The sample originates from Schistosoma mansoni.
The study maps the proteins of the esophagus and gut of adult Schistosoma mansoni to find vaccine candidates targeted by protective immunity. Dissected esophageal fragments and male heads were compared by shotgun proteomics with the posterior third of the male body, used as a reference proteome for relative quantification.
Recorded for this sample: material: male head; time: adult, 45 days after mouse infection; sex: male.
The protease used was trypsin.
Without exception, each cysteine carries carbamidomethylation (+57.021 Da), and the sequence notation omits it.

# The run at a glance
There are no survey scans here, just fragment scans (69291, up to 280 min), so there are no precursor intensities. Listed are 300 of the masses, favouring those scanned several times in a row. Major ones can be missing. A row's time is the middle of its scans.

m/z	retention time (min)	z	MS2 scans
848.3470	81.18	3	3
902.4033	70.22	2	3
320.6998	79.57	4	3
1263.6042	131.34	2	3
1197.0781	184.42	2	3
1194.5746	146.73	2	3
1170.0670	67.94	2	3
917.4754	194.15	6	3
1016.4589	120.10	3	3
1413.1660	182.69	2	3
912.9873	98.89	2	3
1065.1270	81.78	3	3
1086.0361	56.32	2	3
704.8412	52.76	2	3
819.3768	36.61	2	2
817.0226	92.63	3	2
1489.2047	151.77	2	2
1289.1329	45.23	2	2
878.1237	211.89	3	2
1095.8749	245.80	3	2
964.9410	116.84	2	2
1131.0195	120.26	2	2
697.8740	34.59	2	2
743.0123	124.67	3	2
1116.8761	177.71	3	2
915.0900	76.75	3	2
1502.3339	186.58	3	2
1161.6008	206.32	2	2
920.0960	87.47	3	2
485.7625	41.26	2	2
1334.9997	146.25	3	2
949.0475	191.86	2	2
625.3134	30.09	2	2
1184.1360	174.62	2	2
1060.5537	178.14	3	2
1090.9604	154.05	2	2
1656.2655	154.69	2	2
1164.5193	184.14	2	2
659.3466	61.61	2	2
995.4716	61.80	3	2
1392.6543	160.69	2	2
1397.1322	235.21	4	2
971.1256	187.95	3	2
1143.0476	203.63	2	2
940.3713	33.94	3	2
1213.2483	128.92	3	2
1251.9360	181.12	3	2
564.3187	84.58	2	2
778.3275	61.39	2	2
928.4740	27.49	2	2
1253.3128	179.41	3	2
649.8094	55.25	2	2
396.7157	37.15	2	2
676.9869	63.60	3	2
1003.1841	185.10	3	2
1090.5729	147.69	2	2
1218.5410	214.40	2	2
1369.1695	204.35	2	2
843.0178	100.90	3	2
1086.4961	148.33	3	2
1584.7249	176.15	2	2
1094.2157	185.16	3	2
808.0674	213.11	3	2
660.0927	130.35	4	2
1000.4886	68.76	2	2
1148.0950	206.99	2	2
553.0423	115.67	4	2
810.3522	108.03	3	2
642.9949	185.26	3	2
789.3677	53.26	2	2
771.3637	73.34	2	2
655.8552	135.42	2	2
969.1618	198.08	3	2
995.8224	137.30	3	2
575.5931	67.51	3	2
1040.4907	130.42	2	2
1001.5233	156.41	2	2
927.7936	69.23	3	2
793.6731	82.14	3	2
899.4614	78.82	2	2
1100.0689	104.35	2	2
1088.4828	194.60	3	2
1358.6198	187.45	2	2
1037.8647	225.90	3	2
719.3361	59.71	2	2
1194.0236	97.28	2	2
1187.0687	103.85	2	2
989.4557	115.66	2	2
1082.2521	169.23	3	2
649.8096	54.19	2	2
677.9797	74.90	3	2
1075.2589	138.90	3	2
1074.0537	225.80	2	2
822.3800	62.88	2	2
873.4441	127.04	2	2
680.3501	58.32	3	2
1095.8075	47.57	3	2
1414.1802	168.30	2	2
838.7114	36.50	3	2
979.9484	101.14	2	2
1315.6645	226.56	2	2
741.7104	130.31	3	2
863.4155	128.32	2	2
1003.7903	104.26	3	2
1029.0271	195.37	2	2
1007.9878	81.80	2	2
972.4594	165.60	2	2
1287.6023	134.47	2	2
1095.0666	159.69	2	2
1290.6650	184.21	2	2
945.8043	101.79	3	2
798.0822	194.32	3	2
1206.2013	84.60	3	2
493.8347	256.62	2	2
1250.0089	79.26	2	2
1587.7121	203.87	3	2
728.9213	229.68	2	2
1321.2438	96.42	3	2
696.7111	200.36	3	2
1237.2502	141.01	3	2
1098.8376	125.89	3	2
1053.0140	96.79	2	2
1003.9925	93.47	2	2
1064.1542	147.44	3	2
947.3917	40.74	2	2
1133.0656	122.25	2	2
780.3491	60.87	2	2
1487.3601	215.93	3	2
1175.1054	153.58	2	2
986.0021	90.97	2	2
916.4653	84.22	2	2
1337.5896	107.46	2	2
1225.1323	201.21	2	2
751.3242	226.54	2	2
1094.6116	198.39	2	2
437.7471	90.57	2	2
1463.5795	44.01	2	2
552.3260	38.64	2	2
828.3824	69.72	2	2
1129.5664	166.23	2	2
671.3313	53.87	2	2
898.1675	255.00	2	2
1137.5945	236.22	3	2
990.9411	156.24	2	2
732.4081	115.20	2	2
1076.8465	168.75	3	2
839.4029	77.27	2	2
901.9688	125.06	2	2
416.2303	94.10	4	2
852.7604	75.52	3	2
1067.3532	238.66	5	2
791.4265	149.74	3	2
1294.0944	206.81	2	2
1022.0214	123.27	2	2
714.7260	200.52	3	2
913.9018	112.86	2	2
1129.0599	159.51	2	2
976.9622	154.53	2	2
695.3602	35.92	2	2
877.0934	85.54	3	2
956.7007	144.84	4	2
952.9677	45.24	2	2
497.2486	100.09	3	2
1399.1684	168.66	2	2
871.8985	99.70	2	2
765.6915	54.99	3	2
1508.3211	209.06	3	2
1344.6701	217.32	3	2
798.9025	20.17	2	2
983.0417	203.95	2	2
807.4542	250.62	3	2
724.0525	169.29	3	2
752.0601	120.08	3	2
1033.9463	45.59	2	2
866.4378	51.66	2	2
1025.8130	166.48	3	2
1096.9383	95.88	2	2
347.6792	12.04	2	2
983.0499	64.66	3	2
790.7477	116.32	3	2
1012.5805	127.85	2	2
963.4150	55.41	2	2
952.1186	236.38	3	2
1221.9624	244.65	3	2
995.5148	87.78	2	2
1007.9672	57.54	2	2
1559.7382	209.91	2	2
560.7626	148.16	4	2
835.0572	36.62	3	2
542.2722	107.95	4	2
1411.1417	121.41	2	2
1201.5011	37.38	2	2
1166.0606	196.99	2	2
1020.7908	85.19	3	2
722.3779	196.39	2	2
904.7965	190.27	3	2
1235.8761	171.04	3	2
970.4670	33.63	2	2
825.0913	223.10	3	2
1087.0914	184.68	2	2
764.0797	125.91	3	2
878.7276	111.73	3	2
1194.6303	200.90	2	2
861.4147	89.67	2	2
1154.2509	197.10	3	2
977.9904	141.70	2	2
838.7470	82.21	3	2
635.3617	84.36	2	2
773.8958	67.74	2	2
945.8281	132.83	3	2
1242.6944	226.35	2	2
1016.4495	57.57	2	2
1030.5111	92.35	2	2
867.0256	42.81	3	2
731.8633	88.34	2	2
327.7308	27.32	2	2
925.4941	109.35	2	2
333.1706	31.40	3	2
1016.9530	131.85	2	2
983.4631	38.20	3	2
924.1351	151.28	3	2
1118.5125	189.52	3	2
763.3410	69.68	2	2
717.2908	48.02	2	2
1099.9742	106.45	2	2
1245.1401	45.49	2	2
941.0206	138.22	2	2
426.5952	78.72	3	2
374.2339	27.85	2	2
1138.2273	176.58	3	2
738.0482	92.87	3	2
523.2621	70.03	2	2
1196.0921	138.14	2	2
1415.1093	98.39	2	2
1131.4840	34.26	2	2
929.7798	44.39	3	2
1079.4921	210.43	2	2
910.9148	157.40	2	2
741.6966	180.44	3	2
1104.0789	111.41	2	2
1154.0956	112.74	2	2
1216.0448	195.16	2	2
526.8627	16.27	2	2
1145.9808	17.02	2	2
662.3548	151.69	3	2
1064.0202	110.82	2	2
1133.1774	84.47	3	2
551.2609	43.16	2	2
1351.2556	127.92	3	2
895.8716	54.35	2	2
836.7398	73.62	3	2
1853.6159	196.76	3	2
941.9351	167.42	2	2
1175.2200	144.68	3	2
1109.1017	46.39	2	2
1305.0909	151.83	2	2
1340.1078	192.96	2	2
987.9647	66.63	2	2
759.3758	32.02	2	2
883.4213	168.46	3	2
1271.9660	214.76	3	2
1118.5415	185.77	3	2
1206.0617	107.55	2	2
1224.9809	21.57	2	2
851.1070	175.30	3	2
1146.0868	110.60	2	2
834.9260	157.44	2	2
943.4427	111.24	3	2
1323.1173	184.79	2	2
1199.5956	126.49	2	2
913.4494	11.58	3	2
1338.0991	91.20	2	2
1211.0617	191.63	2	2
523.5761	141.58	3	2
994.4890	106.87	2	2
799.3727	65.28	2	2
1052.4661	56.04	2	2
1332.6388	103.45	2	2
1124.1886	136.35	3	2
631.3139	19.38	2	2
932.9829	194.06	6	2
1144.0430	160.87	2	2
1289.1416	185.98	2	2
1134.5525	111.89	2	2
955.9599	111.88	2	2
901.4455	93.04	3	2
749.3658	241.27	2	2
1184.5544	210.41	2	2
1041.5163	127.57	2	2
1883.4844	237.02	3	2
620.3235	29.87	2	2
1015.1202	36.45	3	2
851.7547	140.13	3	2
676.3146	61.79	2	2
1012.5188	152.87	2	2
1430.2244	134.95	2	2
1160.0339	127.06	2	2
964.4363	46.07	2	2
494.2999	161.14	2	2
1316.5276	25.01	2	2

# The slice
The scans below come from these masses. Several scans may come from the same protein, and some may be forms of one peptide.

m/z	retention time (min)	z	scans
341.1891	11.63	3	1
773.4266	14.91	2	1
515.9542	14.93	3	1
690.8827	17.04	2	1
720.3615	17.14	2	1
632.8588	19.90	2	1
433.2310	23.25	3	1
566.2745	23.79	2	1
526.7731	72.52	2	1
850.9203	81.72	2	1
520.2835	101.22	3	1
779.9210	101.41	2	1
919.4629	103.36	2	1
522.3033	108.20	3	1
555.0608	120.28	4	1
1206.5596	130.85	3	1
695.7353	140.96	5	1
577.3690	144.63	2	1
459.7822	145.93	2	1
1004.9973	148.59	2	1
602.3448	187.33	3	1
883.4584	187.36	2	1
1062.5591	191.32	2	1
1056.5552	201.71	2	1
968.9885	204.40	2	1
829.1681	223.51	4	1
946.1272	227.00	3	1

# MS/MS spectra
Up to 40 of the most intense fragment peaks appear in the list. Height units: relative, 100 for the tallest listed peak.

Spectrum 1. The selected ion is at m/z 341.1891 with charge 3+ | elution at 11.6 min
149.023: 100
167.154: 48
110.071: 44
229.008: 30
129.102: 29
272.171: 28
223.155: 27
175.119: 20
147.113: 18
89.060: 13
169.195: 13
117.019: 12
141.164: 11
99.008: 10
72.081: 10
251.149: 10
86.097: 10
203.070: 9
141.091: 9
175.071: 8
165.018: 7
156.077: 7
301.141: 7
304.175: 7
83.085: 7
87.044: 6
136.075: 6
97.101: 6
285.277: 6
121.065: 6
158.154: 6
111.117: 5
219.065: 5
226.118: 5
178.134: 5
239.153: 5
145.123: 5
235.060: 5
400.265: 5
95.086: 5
Interpreted peaks:
110.071  imm. H
272.171  y(2)+
223.155  a(2)+
175.119  y(1)+
251.149  b(2)+
86.097  imm. L/I
304.175  b(3)-H2O+
400.265  y(3)+
Assignment: HIAADNKPR
Confidence: 45%
Other contenders: other (55%)
From: Ras suppressor protein 1 (A0A5K4FEG8), if the peptide is right

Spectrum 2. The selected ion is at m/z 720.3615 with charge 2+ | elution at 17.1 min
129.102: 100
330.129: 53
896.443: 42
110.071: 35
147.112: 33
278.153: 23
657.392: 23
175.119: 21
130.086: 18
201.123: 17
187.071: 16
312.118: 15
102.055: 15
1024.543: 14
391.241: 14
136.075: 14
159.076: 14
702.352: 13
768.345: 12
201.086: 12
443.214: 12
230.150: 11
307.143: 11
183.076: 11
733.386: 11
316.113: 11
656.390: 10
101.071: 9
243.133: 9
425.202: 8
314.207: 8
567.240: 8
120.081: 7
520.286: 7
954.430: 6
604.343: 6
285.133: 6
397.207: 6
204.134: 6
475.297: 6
Interpreted peaks: -
Assignment: no reliable match

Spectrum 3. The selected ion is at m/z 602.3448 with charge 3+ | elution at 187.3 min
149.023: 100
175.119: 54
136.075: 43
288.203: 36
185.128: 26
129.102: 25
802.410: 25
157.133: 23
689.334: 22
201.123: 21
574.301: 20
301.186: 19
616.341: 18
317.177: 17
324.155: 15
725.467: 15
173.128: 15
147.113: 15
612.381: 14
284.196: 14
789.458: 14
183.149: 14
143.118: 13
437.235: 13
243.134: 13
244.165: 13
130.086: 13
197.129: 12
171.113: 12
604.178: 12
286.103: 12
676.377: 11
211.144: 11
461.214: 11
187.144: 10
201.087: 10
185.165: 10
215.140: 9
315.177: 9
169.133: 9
Interpreted peaks:
185.128  b(2)+
129.102  y(1)-H2O+
802.410  y(7)+
157.133  a(2)+
689.334  y(6)+
574.301  y(5)+
301.186  y(3)+
324.155  internal PPE
147.113  y(1)+
284.196  b(3)+
244.165  y(2)+
130.086  y(1)-NH3+
461.214  y(4)+
Assignment: LAVLPPELGILDLCGPK
Confidence: 99%
Other contenders: nothing close
From: Ras suppressor protein 1 (A0A5K4FEG8)

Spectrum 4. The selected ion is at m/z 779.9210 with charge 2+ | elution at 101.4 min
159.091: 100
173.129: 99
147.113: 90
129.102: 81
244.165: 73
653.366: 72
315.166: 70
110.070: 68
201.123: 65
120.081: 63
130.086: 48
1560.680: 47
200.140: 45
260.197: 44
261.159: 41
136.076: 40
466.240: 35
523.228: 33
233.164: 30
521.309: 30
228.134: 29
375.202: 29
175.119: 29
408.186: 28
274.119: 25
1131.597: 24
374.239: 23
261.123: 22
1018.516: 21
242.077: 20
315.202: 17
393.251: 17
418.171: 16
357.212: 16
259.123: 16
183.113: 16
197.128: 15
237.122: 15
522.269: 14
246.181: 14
Interpreted peaks:
173.129  a(2)+
147.113  y(1)+
129.102  y(1)-H2O+
653.366  y(5)+
315.166  b(3)+
110.070  imm. H
201.123  b(2)+
120.081  imm. F
130.086  y(1)-NH3+
200.140  internal LN-CO
136.076  imm. Y
228.134  internal LN
1131.597  y(9)+
261.123  internal PY
1018.516  y(8)+
393.251  y(3)+
183.113  b(2)-H2O+
246.181  y(2)+
Assignment: SLNILNNHPYFVK
Confidence: 99%
Other contenders: nothing close
From: Thioredoxin_16 domain-containing protein (A0A3Q0KFR7)

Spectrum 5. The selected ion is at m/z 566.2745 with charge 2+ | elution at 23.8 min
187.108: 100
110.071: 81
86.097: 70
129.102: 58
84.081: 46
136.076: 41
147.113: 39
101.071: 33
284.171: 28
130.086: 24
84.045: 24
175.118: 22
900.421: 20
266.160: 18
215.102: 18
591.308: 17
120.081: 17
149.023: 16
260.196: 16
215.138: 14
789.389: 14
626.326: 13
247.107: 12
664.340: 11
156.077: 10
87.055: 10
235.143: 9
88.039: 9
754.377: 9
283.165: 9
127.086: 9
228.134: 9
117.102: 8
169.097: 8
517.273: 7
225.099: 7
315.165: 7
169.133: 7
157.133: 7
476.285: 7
Interpreted peaks:
187.108  a(2)+
110.071  imm. H
86.097  imm. L/I
129.102  y(1)-H2O+
84.081  imm. K-NH3
136.076  imm. Y
147.113  y(1)+
101.071  imm. Q
284.171  y(2)+
130.086  y(1)-NH3+
84.045  imm. Q-NH3
900.421  y(7)-NH3+
266.160  y(2)-H2O+
215.102  b(2)+
789.389  y(6)+
626.326  y(5)+
87.055  imm. N
88.039  a(1)+
228.134  internal VQ
315.165  a(3)+
Assignment: DVQYDNIHK
Confidence: 99%
Other contenders: nothing close
From: Thioredoxin_16 domain-containing protein (A0A3Q0KFR7)

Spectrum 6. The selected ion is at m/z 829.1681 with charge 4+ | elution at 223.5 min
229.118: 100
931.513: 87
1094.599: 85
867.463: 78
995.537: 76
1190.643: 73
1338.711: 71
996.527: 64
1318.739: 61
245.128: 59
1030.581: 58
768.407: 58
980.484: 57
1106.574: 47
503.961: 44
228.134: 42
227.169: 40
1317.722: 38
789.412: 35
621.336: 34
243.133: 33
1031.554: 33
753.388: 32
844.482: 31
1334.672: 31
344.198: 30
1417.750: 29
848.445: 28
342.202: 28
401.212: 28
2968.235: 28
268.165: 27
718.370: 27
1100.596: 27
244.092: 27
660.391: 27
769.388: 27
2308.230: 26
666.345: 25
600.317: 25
Interpreted peaks: -
Assignment: unidentified

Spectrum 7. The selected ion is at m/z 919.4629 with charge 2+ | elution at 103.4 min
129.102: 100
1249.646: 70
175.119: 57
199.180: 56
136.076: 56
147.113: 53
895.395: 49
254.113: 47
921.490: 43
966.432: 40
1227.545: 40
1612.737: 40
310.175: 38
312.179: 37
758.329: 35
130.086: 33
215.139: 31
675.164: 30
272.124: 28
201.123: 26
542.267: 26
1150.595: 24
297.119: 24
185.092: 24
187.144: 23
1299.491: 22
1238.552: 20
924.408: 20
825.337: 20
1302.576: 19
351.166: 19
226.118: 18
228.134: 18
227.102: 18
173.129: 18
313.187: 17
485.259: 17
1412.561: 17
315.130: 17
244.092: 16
Interpreted peaks:
129.102  y(1)-H2O+
199.180  a(2)+
136.076  imm. Y
147.113  y(1)+
895.395  y(7)+
254.113  internal PSS-H2O
966.432  y(8)+
1227.545  y(10)+
310.175  y(2)+
758.329  y(6)+
130.086  y(1)-NH3+
272.124  internal PSS
542.267  y(4)+
Assignment: LIPSSINFAHTDTMYK
Confidence: 90%
Other contenders: nothing close
From: Thioredoxin_16 domain-containing protein (A0A3Q0KFR7)

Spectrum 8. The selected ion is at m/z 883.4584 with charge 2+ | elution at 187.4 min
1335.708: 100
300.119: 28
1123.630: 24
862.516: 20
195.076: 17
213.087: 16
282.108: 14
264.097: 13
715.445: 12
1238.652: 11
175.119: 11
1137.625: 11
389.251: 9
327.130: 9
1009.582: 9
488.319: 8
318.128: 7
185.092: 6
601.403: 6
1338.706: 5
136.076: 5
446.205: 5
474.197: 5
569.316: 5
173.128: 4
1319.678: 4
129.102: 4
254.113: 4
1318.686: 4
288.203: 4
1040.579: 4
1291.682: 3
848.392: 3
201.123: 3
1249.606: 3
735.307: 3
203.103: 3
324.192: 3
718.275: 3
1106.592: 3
Interpreted peaks:
1335.708  y(11)+
300.119  b(3)-H2O+
1123.630  y(9)+
862.516  y(7)+
213.087  b(2)-H2O+
715.445  y(6)+
1238.652  y(10)+
175.119  y(1)+
389.251  y(3)+
327.130  internal PDN
1009.582  y(8)+
488.319  y(4)+
318.128  b(3)+
601.403  y(5)+
474.197  internal PDNF
173.128  internal SL-CO
1318.686  y(11)-NH3+
288.203  y(2)+
201.123  internal SL
735.307  internal PDNFFN
203.103  a(2)+
1106.592  y(9)-NH3+
Assignment: ETSLPDNFFNLVTLR
Confidence: 99%
Other contenders: nothing close
From: Ras suppressor protein 1 (A0A5K4FEG8)

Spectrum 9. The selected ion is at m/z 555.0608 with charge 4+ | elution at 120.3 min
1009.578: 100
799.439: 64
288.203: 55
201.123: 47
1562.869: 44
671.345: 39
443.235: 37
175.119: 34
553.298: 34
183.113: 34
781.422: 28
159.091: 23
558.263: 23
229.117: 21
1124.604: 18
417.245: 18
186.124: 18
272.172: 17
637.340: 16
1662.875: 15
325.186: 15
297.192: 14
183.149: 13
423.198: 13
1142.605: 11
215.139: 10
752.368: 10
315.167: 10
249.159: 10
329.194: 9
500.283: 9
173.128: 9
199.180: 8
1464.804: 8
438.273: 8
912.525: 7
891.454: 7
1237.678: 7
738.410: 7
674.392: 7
Interpreted peaks:
1009.578  y(9)+
799.439  y(7)+
201.123  a(2)+
671.345  y(6)+
443.235  y(4)+
175.119  y(1)+
553.298  internal PGGLLD
558.263  y(5)+
229.117  b(2)+
1124.604  y(10)+
186.124  internal GK
325.186  internal PGGL
315.167  internal EGK
329.194  y(3)+
1464.804  y(14)+
438.273  internal PGGLL
912.525  y(8)+
1237.678  y(11)+
Assignment: LDIEGKPGGLLDPIKIDNPGR
Confidence: 98%
Other contenders: nothing close
From: Cytochrome c oxidase polypeptide VIIc (A0A3Q0KU78)

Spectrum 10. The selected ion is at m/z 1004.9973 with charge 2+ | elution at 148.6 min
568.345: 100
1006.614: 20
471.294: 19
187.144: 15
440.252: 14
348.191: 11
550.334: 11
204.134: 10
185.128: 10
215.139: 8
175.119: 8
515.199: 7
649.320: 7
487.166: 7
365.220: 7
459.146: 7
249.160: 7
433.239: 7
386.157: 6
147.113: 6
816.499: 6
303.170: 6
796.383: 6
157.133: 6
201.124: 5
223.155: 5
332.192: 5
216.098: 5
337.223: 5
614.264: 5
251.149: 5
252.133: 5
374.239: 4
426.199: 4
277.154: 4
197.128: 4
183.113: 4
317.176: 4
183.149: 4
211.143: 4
Interpreted peaks:
568.345  y(6)+
471.294  y(5)+
348.191  b(3)+
204.134  y(2)+
185.128  b(2)+
365.220  internal IPPG
249.160  internal LY-CO
147.113  y(1)+
157.133  a(2)+
201.124  internal LS
252.133  internal PPG
374.239  y(4)+
277.154  internal LY
183.113  internal LS-H2O
183.149  internal IP-CO
211.143  internal IP
Assignment: ALYLSDNDFECIPPGIGK
Confidence: 90%
Other contenders: nothing close
From: Ras suppressor protein 1 (A0A5K4FEG8)

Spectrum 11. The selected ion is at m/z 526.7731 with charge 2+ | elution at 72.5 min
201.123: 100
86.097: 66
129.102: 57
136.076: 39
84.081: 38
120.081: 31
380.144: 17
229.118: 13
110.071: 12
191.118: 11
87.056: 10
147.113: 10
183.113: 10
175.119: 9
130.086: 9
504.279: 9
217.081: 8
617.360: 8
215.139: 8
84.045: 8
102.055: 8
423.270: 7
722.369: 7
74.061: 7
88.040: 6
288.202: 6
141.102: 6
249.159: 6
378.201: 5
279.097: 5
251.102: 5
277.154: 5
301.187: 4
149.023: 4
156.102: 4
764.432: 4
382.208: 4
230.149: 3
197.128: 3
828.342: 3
Interpreted peaks:
86.097  imm. L/I
120.081  imm. F
87.056  imm. N
175.119  y(1)+
504.279  y(4)+
617.360  y(5)+
84.045  imm. E-H2O
102.055  imm. E
288.202  y(2)+
764.432  y(6)+
Assignment: SSNFISELR
Confidence: 99%
Other contenders: nothing close
From: Thioredoxin_16 domain-containing protein (A0A3Q0KFR7)

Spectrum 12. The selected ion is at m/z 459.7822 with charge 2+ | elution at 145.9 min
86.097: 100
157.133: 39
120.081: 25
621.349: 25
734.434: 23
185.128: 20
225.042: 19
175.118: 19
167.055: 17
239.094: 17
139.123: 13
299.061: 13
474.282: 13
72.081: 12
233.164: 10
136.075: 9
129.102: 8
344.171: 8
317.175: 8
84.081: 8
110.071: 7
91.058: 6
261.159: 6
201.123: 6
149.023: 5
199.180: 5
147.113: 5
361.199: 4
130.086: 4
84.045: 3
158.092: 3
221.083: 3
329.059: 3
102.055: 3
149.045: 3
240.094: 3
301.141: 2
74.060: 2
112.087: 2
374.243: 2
Interpreted peaks:
86.097  imm. L/I
157.133  a(2)+
120.081  imm. F
621.349  y(4)+
734.434  y(5)+
185.128  b(2)+
175.118  y(1)+
474.282  y(3)+
233.164  internal LF-CO
344.171  y(2)-NH3+
261.159  internal LF
361.199  y(2)+
158.092  y(1)-NH3+
112.087  imm. R-NH3
374.243  internal LLF
Assignment: ALLFLWR
Confidence: 99%
Other contenders: nothing close
From: Ufm1-specific protease 2 (A0A3Q0KV46)

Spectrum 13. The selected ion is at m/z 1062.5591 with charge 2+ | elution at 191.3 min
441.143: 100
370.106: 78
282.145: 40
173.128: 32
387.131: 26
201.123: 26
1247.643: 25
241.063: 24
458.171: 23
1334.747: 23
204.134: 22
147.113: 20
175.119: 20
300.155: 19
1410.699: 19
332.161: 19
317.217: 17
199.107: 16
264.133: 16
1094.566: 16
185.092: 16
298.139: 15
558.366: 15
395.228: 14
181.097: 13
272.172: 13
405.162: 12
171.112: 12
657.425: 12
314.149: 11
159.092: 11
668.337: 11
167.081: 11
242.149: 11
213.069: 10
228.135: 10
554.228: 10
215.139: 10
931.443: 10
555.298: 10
Interpreted peaks:
282.145  internal TPT-H2O
173.128  a(2)+
201.123  b(2)+
1247.643  y(11)+
204.134  y(2)+
147.113  y(1)+
300.155  internal TPT
1410.699  y(12)+
317.217  y(3)+
558.366  y(5)+
405.162  internal CML
657.425  y(6)+
Assignment: SITPTTLYGECMLVQLIGK
Confidence: 90%
Other contenders: nothing close
From: Thioredoxin_16 domain-containing protein (A0A3Q0KFR7)

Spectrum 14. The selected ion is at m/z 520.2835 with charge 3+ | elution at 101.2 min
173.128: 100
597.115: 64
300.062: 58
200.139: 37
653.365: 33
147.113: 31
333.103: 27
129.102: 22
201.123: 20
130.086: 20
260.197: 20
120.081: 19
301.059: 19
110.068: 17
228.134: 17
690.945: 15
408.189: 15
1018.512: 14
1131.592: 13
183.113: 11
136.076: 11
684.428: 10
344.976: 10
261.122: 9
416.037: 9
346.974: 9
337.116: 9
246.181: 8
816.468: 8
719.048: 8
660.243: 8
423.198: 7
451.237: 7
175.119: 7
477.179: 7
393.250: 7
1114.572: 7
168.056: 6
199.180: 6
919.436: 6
The same neutral mass as scan 4, at another charge and at about the same time. The peaks in common include that scan's b(2)+, y(1)+, y(2)+, y(3)+, y(5)+, y(8)+ and y(9)+.
Interpreted peaks:
173.128  a(2)+
200.139  internal LN-CO
653.365  y(5)+
147.113  y(1)+
129.102  y(1)-H2O+
201.123  b(2)+
130.086  y(1)-NH3+
120.081  imm. F
228.134  internal LN
408.189  internal PYF
1018.512  y(8)+
1131.592  y(9)+
183.113  b(2)-H2O+
136.076  imm. Y
261.122  internal PY
246.181  y(2)+
393.250  y(3)+
1114.572  y(9)-NH3+
Assignment: SLNILNNHPYFVK
Confidence: 99%
Other contenders: nothing close
From: Thioredoxin_16 domain-containing protein (A0A3Q0KFR7)

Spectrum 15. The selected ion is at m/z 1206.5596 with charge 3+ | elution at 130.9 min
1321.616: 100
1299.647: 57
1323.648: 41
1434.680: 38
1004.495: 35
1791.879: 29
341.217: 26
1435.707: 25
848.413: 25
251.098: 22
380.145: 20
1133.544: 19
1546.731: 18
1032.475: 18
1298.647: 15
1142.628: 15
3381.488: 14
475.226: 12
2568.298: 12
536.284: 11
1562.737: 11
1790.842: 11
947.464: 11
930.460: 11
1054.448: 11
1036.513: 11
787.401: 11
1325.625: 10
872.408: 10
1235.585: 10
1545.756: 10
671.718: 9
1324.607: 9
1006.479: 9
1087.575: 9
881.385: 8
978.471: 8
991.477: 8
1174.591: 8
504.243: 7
Interpreted peaks:
1321.616  y(12)+
1434.680  y(13)+
1004.495  y(9)+
848.413  y(7)+
1133.544  y(10)+
1032.475  b(8)+
1562.737  y(14)+
947.464  y(8)+
930.460  y(8)-NH3+
1545.756  y(14)-NH3+
881.385  b(15)-H2O++
504.243  b(4)+
Assignment: LENFYHLDKENDSSSCLQISTEGVSNELTER with an M+3 precursor
Confidence: 80%
Other contenders: LENFYHLDKEN(+0.98)DSSSCLQISTEGVSNELTER with an M+2 precursor (5%)
Either deamidation, or the instrument picked a heavier isotope.
From: Thioredoxin_16 domain-containing protein (A0A3Q0KFR7)

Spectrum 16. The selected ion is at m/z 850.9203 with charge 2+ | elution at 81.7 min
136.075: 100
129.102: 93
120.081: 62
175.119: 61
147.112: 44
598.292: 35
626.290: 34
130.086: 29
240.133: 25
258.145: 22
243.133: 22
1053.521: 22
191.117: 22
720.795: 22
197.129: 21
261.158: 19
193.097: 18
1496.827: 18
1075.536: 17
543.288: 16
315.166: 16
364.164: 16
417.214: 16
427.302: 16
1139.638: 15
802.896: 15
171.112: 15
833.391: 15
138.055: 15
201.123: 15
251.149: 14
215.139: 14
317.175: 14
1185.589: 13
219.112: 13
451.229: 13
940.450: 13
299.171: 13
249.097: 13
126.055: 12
Interpreted peaks:
136.075  imm. Y
129.102  y(1)-H2O+
147.112  y(1)+
598.292  y(10)-NH3++
626.290  b(5)+
130.086  y(1)-NH3+
1053.521  b(9)+
197.129  a(2)+
1075.536  y(9)+
315.166  internal ISN
940.450  b(8)+
Assignment: (-17.03)-QLTYHISNISNHYK
Confidence: 90%
Other contenders: nothing close
From: Thioredoxin_16 domain-containing protein (A0A3Q0KFR7)

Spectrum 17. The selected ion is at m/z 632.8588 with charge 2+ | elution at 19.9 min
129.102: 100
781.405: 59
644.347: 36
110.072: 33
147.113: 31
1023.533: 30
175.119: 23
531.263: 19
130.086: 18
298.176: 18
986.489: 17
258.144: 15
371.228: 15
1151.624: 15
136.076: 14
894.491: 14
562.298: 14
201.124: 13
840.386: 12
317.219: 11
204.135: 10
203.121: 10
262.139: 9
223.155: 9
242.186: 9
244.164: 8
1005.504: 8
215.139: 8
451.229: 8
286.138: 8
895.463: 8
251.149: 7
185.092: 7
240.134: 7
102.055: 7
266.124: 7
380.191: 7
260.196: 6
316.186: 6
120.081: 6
Interpreted peaks:
781.405  y(6)+
644.347  y(5)+
110.072  imm. H
1023.533  y(8)+
175.119  y(1)+
531.263  y(4)+
371.228  b(3)+
1151.624  y(9)+
894.491  y(7)+
242.186  b(2)+
102.055  imm. E
380.191  internal ELH
Assignment: LKELHLQNNR
Confidence: 99%
Other contenders: nothing close
From: Ras suppressor protein 1 (A0A5K4FEG8)

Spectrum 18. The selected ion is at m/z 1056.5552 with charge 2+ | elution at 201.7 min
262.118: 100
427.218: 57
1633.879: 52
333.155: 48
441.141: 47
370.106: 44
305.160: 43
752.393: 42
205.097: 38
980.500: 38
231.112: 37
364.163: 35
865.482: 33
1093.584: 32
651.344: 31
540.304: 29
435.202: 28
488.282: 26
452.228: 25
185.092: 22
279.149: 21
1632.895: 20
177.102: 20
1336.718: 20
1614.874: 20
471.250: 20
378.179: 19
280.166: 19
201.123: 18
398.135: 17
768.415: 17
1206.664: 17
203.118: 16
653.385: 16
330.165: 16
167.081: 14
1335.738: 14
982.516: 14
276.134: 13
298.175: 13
Interpreted peaks:
262.118  b(3)+
427.218  internal PSLE
333.155  b(4)+
305.160  a(4)+
752.393  y(6)+
205.097  b(2)+
980.500  y(8)+
865.482  y(7)+
1093.584  y(9)+
651.344  y(5)+
540.304  internal PSLEI
488.282  y(4)+
185.092  internal PS
1632.895  y(14)+
177.102  a(2)+
1614.874  y(14)-H2O+
471.250  y(4)-NH3+
280.166  internal PSL-H2O
201.123  internal SL
768.415  y(13)++
1206.664  y(10)+
653.385  internal PSLEIL
330.165  internal SLE
167.081  internal PS-H2O
276.134  internal FGA
298.175  internal PSL
Assignment: GFGAFPSLEILDLTYNNLK
Confidence: 99%
Other contenders: nothing close
From: Ras suppressor protein 1 (A0A5K4FEG8)

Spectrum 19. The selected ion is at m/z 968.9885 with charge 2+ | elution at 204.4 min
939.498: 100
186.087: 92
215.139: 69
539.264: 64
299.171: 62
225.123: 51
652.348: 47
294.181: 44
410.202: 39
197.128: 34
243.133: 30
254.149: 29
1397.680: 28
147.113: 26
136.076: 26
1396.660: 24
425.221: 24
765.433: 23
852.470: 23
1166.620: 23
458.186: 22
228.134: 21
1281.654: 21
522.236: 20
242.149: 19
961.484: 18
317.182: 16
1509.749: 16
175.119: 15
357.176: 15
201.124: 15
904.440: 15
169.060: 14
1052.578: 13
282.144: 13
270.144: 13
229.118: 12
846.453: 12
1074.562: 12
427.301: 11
Interpreted peaks:
939.498  y(8)+
186.087  internal GQ
215.139  a(2)+
539.264  y(4)+
299.171  internal LGQ
225.123  b(2)-H2O+
652.348  y(5)+
294.181  y(2)+
410.202  b(4)-H2O+
243.133  b(2)+
147.113  y(1)+
1396.660  y(12)+
425.221  y(3)+
765.433  y(6)+
852.470  y(7)+
1166.620  y(10)+
458.186  internal LDDN
228.134  internal NI
1281.654  y(11)+
522.236  y(4)-NH3+
242.149  internal QL
1509.749  y(13)+
357.176  internal QLD
201.124  internal IS
1052.578  y(9)+
282.144  b(3)-H2O+
229.118  internal LD
Assignment: ELGQLDDNISSLLNMFK
Confidence: 99%
Other contenders: nothing close
From: Thioredoxin_16 domain-containing protein (A0A3Q0KFR7)

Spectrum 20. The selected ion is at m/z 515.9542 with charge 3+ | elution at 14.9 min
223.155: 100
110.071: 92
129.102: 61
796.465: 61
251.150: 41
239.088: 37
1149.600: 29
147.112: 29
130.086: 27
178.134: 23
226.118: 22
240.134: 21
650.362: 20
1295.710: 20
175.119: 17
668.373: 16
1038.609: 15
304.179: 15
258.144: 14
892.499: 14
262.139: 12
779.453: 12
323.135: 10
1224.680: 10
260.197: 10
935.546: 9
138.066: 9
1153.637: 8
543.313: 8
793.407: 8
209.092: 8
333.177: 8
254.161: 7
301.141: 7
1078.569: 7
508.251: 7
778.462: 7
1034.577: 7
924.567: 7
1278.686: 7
Interpreted peaks:
223.155  a(2)+
110.071  imm. H
129.102  y(1)-H2O+
796.465  y(7)+
251.150  b(2)+
147.112  y(1)+
130.086  y(1)-NH3+
650.362  internal PRPIAD
1295.710  y(12)+
1038.609  y(9)+
304.179  b(3)-H2O+
262.139  y(2)+
1224.680  y(11)+
1153.637  y(10)+
543.313  y(5)+
333.177  y(3)+
254.161  internal PR
508.251  b(5)+
778.462  y(7)-H2O+
924.567  y(8)+
1278.686  y(12)-NH3+
Assignment: HIAADNKPRPIADK
Confidence: 99%
Other contenders: nothing close
From: Ras suppressor protein 1 (A0A5K4FEG8)

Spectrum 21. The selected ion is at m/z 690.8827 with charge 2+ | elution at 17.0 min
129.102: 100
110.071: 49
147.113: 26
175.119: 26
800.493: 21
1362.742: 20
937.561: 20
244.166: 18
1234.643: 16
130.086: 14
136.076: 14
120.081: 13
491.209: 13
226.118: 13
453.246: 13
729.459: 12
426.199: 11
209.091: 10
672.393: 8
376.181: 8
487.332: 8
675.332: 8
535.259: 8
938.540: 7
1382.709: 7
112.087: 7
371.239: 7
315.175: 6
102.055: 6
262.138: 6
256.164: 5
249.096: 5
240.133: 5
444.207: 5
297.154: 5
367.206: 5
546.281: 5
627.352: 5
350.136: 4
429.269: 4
Interpreted peaks:
129.102  y(1)-H2O+
110.071  imm. H
147.113  y(1)+
800.493  y(7)+
937.561  y(8)+
1234.643  b(11)+
130.086  y(1)-NH3+
729.459  y(6)+
426.199  b(4)-H2O+
487.332  y(4)+
112.087  imm. R-NH3
102.055  a(1)+
444.207  b(4)+
297.154  b(3)-H2O+
Assignment: EGKEHALEAIRK
Confidence: 90%
Other contenders: nothing close
From: Ras suppressor protein 1 (A0A5K4FEG8)

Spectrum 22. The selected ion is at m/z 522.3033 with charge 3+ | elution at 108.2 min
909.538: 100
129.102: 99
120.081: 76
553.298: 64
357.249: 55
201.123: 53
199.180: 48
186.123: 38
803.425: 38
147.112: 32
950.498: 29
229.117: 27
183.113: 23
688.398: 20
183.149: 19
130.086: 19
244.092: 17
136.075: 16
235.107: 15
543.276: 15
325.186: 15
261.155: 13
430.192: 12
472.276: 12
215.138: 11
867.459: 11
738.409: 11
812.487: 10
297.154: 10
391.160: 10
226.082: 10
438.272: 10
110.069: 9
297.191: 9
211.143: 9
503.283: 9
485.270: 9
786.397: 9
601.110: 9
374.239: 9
Against scan 9, this peptide measures about 652.33 Da lighter. Recurring here: scan 9's b(2)+. Moved by the same mass: scan 9's y(7)+ to 147.112 (y(1)+ here), y(9)+ to 357.249 (y(3)+ here), y(10)+ to 472.276 (y(4)+ here), y(14)+ to 812.487 (y(8)+ here).
Interpreted peaks:
909.538  y(9)+
129.102  y(1)-H2O+
553.298  internal PGGLLD
357.249  y(3)+
201.123  a(2)+
147.112  y(1)+
229.117  b(2)+
130.086  y(1)-NH3+
325.186  internal PGGL
472.276  y(4)+
867.459  b(9)+
812.487  y(8)+
438.272  internal PGGLL
Assignment: LDIEGKPGGLLDPIK
Confidence: 99%
Other contenders: nothing close
From: Cytochrome c oxidase polypeptide VIIc (A0A3Q0KU78)

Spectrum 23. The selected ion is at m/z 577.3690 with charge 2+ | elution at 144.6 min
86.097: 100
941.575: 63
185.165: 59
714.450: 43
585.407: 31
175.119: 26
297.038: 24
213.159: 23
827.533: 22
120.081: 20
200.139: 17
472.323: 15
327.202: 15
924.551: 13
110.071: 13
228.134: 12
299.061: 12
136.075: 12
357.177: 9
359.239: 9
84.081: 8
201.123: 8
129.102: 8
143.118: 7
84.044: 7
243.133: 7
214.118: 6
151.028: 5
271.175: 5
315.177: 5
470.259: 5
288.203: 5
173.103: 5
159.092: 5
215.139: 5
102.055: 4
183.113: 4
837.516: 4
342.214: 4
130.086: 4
Interpreted peaks:
86.097  imm. L/I
941.575  y(8)+
185.165  a(2)+
714.450  y(6)+
585.407  y(5)+
175.119  y(1)+
213.159  b(2)+
827.533  y(7)+
200.139  internal NL-CO
472.323  y(4)+
327.202  b(3)+
924.551  y(8)-NH3+
228.134  internal NL
357.177  internal NLE
359.239  y(3)+
84.044  imm. E-H2O
243.133  internal LE
214.118  internal VN
271.175  y(2)-NH3+
470.259  internal NLEI
288.203  y(2)+
215.139  internal LE-CO
102.055  imm. E
342.214  y(3)-NH3+
Assignment: LVNLEILALR
Confidence: 99%
Other contenders: nothing close
From: Ras suppressor protein 1 (A0A5K4FEG8)

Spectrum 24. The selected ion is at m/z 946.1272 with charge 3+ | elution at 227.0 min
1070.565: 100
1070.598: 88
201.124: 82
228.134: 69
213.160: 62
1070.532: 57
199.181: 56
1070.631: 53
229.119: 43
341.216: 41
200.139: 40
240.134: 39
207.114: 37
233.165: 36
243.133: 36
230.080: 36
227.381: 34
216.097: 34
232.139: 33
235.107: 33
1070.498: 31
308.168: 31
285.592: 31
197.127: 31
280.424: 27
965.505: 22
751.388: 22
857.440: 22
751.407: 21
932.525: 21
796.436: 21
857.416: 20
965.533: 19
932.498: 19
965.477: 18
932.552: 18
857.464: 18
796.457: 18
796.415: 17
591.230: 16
Interpreted peaks: -
Assignment: unassigned

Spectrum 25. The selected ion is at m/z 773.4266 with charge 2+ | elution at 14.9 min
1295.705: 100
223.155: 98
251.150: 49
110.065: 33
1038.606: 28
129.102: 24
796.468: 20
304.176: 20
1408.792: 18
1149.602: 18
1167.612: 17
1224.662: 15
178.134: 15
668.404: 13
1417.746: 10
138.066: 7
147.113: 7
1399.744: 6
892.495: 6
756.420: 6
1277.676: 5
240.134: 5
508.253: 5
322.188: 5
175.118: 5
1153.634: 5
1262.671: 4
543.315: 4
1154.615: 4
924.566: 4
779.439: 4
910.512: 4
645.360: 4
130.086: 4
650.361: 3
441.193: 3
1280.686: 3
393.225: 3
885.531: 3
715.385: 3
The same neutral mass as scan 20, at another charge and at about the same time. Recurring here: scan 20's y(1)+, y(5)+, y(7)+, y(8)+, y(9)+, y(10)+, y(11)+ and y(12)+.
Interpreted peaks:
1295.705  y(12)+
223.155  a(2)+
251.150  b(2)+
1038.606  y(9)+
129.102  y(1)-H2O+
796.468  y(7)+
304.176  b(3)-H2O+
1408.792  y(13)+
1224.662  y(11)+
147.113  y(1)+
1399.744  b(13)+
508.253  b(5)+
322.188  b(3)+
1153.634  y(10)+
543.315  y(5)+
924.566  y(8)+
779.439  y(7)-NH3+
130.086  y(1)-NH3+
650.361  internal PRPIAD
393.225  b(4)+
Assignment: HIAADNKPRPIADK
Confidence: 99%
Other contenders: nothing close
From: Ras suppressor protein 1 (A0A5K4FEG8)

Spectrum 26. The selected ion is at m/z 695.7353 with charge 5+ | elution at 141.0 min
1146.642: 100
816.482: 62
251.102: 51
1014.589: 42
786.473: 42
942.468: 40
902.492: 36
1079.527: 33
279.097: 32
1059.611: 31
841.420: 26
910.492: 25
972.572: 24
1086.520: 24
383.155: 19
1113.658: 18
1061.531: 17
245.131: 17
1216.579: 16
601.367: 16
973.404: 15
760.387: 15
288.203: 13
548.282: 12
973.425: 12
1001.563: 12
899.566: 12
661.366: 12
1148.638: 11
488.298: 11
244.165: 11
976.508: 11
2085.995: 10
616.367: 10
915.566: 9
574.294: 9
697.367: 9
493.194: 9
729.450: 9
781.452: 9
Interpreted peaks: -
Assignment: no confident match

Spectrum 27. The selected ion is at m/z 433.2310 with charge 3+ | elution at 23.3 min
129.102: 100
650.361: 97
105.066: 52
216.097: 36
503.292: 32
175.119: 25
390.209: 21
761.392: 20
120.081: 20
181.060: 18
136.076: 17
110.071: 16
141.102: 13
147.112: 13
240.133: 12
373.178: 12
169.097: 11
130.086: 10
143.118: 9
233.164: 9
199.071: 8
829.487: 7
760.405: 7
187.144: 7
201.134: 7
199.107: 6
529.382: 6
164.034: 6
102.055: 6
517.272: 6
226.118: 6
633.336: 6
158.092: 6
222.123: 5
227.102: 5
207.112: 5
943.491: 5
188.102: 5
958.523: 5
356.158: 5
Interpreted peaks:
129.102  y(1)-H2O+
120.081  imm. F
110.071  imm. H
147.112  y(1)+
240.133  b(2)-H2O+
169.097  b(3)-H2O++
130.086  y(1)-NH3+
102.055  a(1)+
943.491  y(8)+
Assignment: EKPAFAHELQK
Confidence: 60%
Other contenders: NTLYLQMSSLK (10%); other (30%)
More than one peptide fits the precursor and some of the fragments.
From: Cytochrome c oxidase polypeptide VIIc (A0A3Q0KU78), if the peptide is right

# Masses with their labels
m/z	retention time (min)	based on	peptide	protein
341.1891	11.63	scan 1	HIAADNKPR (only a guess)	Ras suppressor protein 1 (A0A5K4FEG8), if the peptide is right
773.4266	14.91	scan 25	HIAADNKPRPIADK	Ras suppressor protein 1 (A0A5K4FEG8)
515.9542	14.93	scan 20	HIAADNKPRPIADK	Ras suppressor protein 1 (A0A5K4FEG8)
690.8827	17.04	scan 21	EGKEHALEAIRK	Ras suppressor protein 1 (A0A5K4FEG8)
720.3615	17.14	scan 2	not assigned	-
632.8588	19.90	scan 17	LKELHLQNNR	Ras suppressor protein 1 (A0A5K4FEG8)
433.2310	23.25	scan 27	EKPAFAHELQK (uncertain)	Cytochrome c oxidase polypeptide VIIc (A0A3Q0KU78), if the peptide is right
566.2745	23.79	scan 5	DVQYDNIHK	Thioredoxin_16 domain-containing protein (A0A3Q0KFR7)
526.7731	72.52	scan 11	SSNFISELR	Thioredoxin_16 domain-containing protein (A0A3Q0KFR7)
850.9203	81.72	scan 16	(-17.03)-QLTYHISNISNHYK	Thioredoxin_16 domain-containing protein (A0A3Q0KFR7)
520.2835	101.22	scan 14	SLNILNNHPYFVK	Thioredoxin_16 domain-containing protein (A0A3Q0KFR7)
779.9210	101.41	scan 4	SLNILNNHPYFVK	Thioredoxin_16 domain-containing protein (A0A3Q0KFR7)
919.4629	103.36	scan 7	LIPSSINFAHTDTMYK	Thioredoxin_16 domain-containing protein (A0A3Q0KFR7)
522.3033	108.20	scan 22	LDIEGKPGGLLDPIK	Cytochrome c oxidase polypeptide VIIc (A0A3Q0KU78)
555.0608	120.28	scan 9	LDIEGKPGGLLDPIKIDNPGR	Cytochrome c oxidase polypeptide VIIc (A0A3Q0KU78)
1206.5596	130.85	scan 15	LENFYHLDKENDSSSCLQISTEGVSNELTER with an M+3 precursor (uncertain)	Thioredoxin_16 domain-containing protein (A0A3Q0KFR7)
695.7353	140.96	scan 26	not assigned	-
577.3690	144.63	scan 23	LVNLEILALR	Ras suppressor protein 1 (A0A5K4FEG8)
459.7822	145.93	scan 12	ALLFLWR	Ufm1-specific protease 2 (A0A3Q0KV46)
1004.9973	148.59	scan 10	ALYLSDNDFECIPPGIGK	Ras suppressor protein 1 (A0A5K4FEG8)
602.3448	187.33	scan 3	LAVLPPELGILDLCGPK	Ras suppressor protein 1 (A0A5K4FEG8)
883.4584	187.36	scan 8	ETSLPDNFFNLVTLR	Ras suppressor protein 1 (A0A5K4FEG8)
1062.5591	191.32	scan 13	SITPTTLYGECMLVQLIGK	Thioredoxin_16 domain-containing protein (A0A3Q0KFR7)
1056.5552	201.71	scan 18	GFGAFPSLEILDLTYNNLK	Ras suppressor protein 1 (A0A5K4FEG8)
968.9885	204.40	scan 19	ELGQLDDNISSLLNMFK	Thioredoxin_16 domain-containing protein (A0A3Q0KFR7)
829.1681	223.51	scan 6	not assigned	-
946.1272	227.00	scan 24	not assigned	-

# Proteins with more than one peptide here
- Scans 3, 8, 10, 17, 18, 20, 21, 23 and 25: 8 peptides of Ras suppressor protein 1 (A0A5K4FEG8). These scans cover residues 18-29, 108-169, 186-212 and 253-266 of its 275 residues. Scan 1 may belong here too.
- Scans 4, 5, 7, 11, 13, 14, 15, 16 and 19: 8 peptides of Thioredoxin_16 domain-containing protein (A0A3Q0KFR7). These scans cover residues 7-53, 60-76, 95-117, 123-131, 274-292 and 331-343 of its 391 residues.
- Scans 9 and 22: 2 peptides of Cytochrome c oxidase polypeptide VIIc (A0A3Q0KU78). These scans cover residues 33-53 of its 80 residues. Scan 27 may belong here too.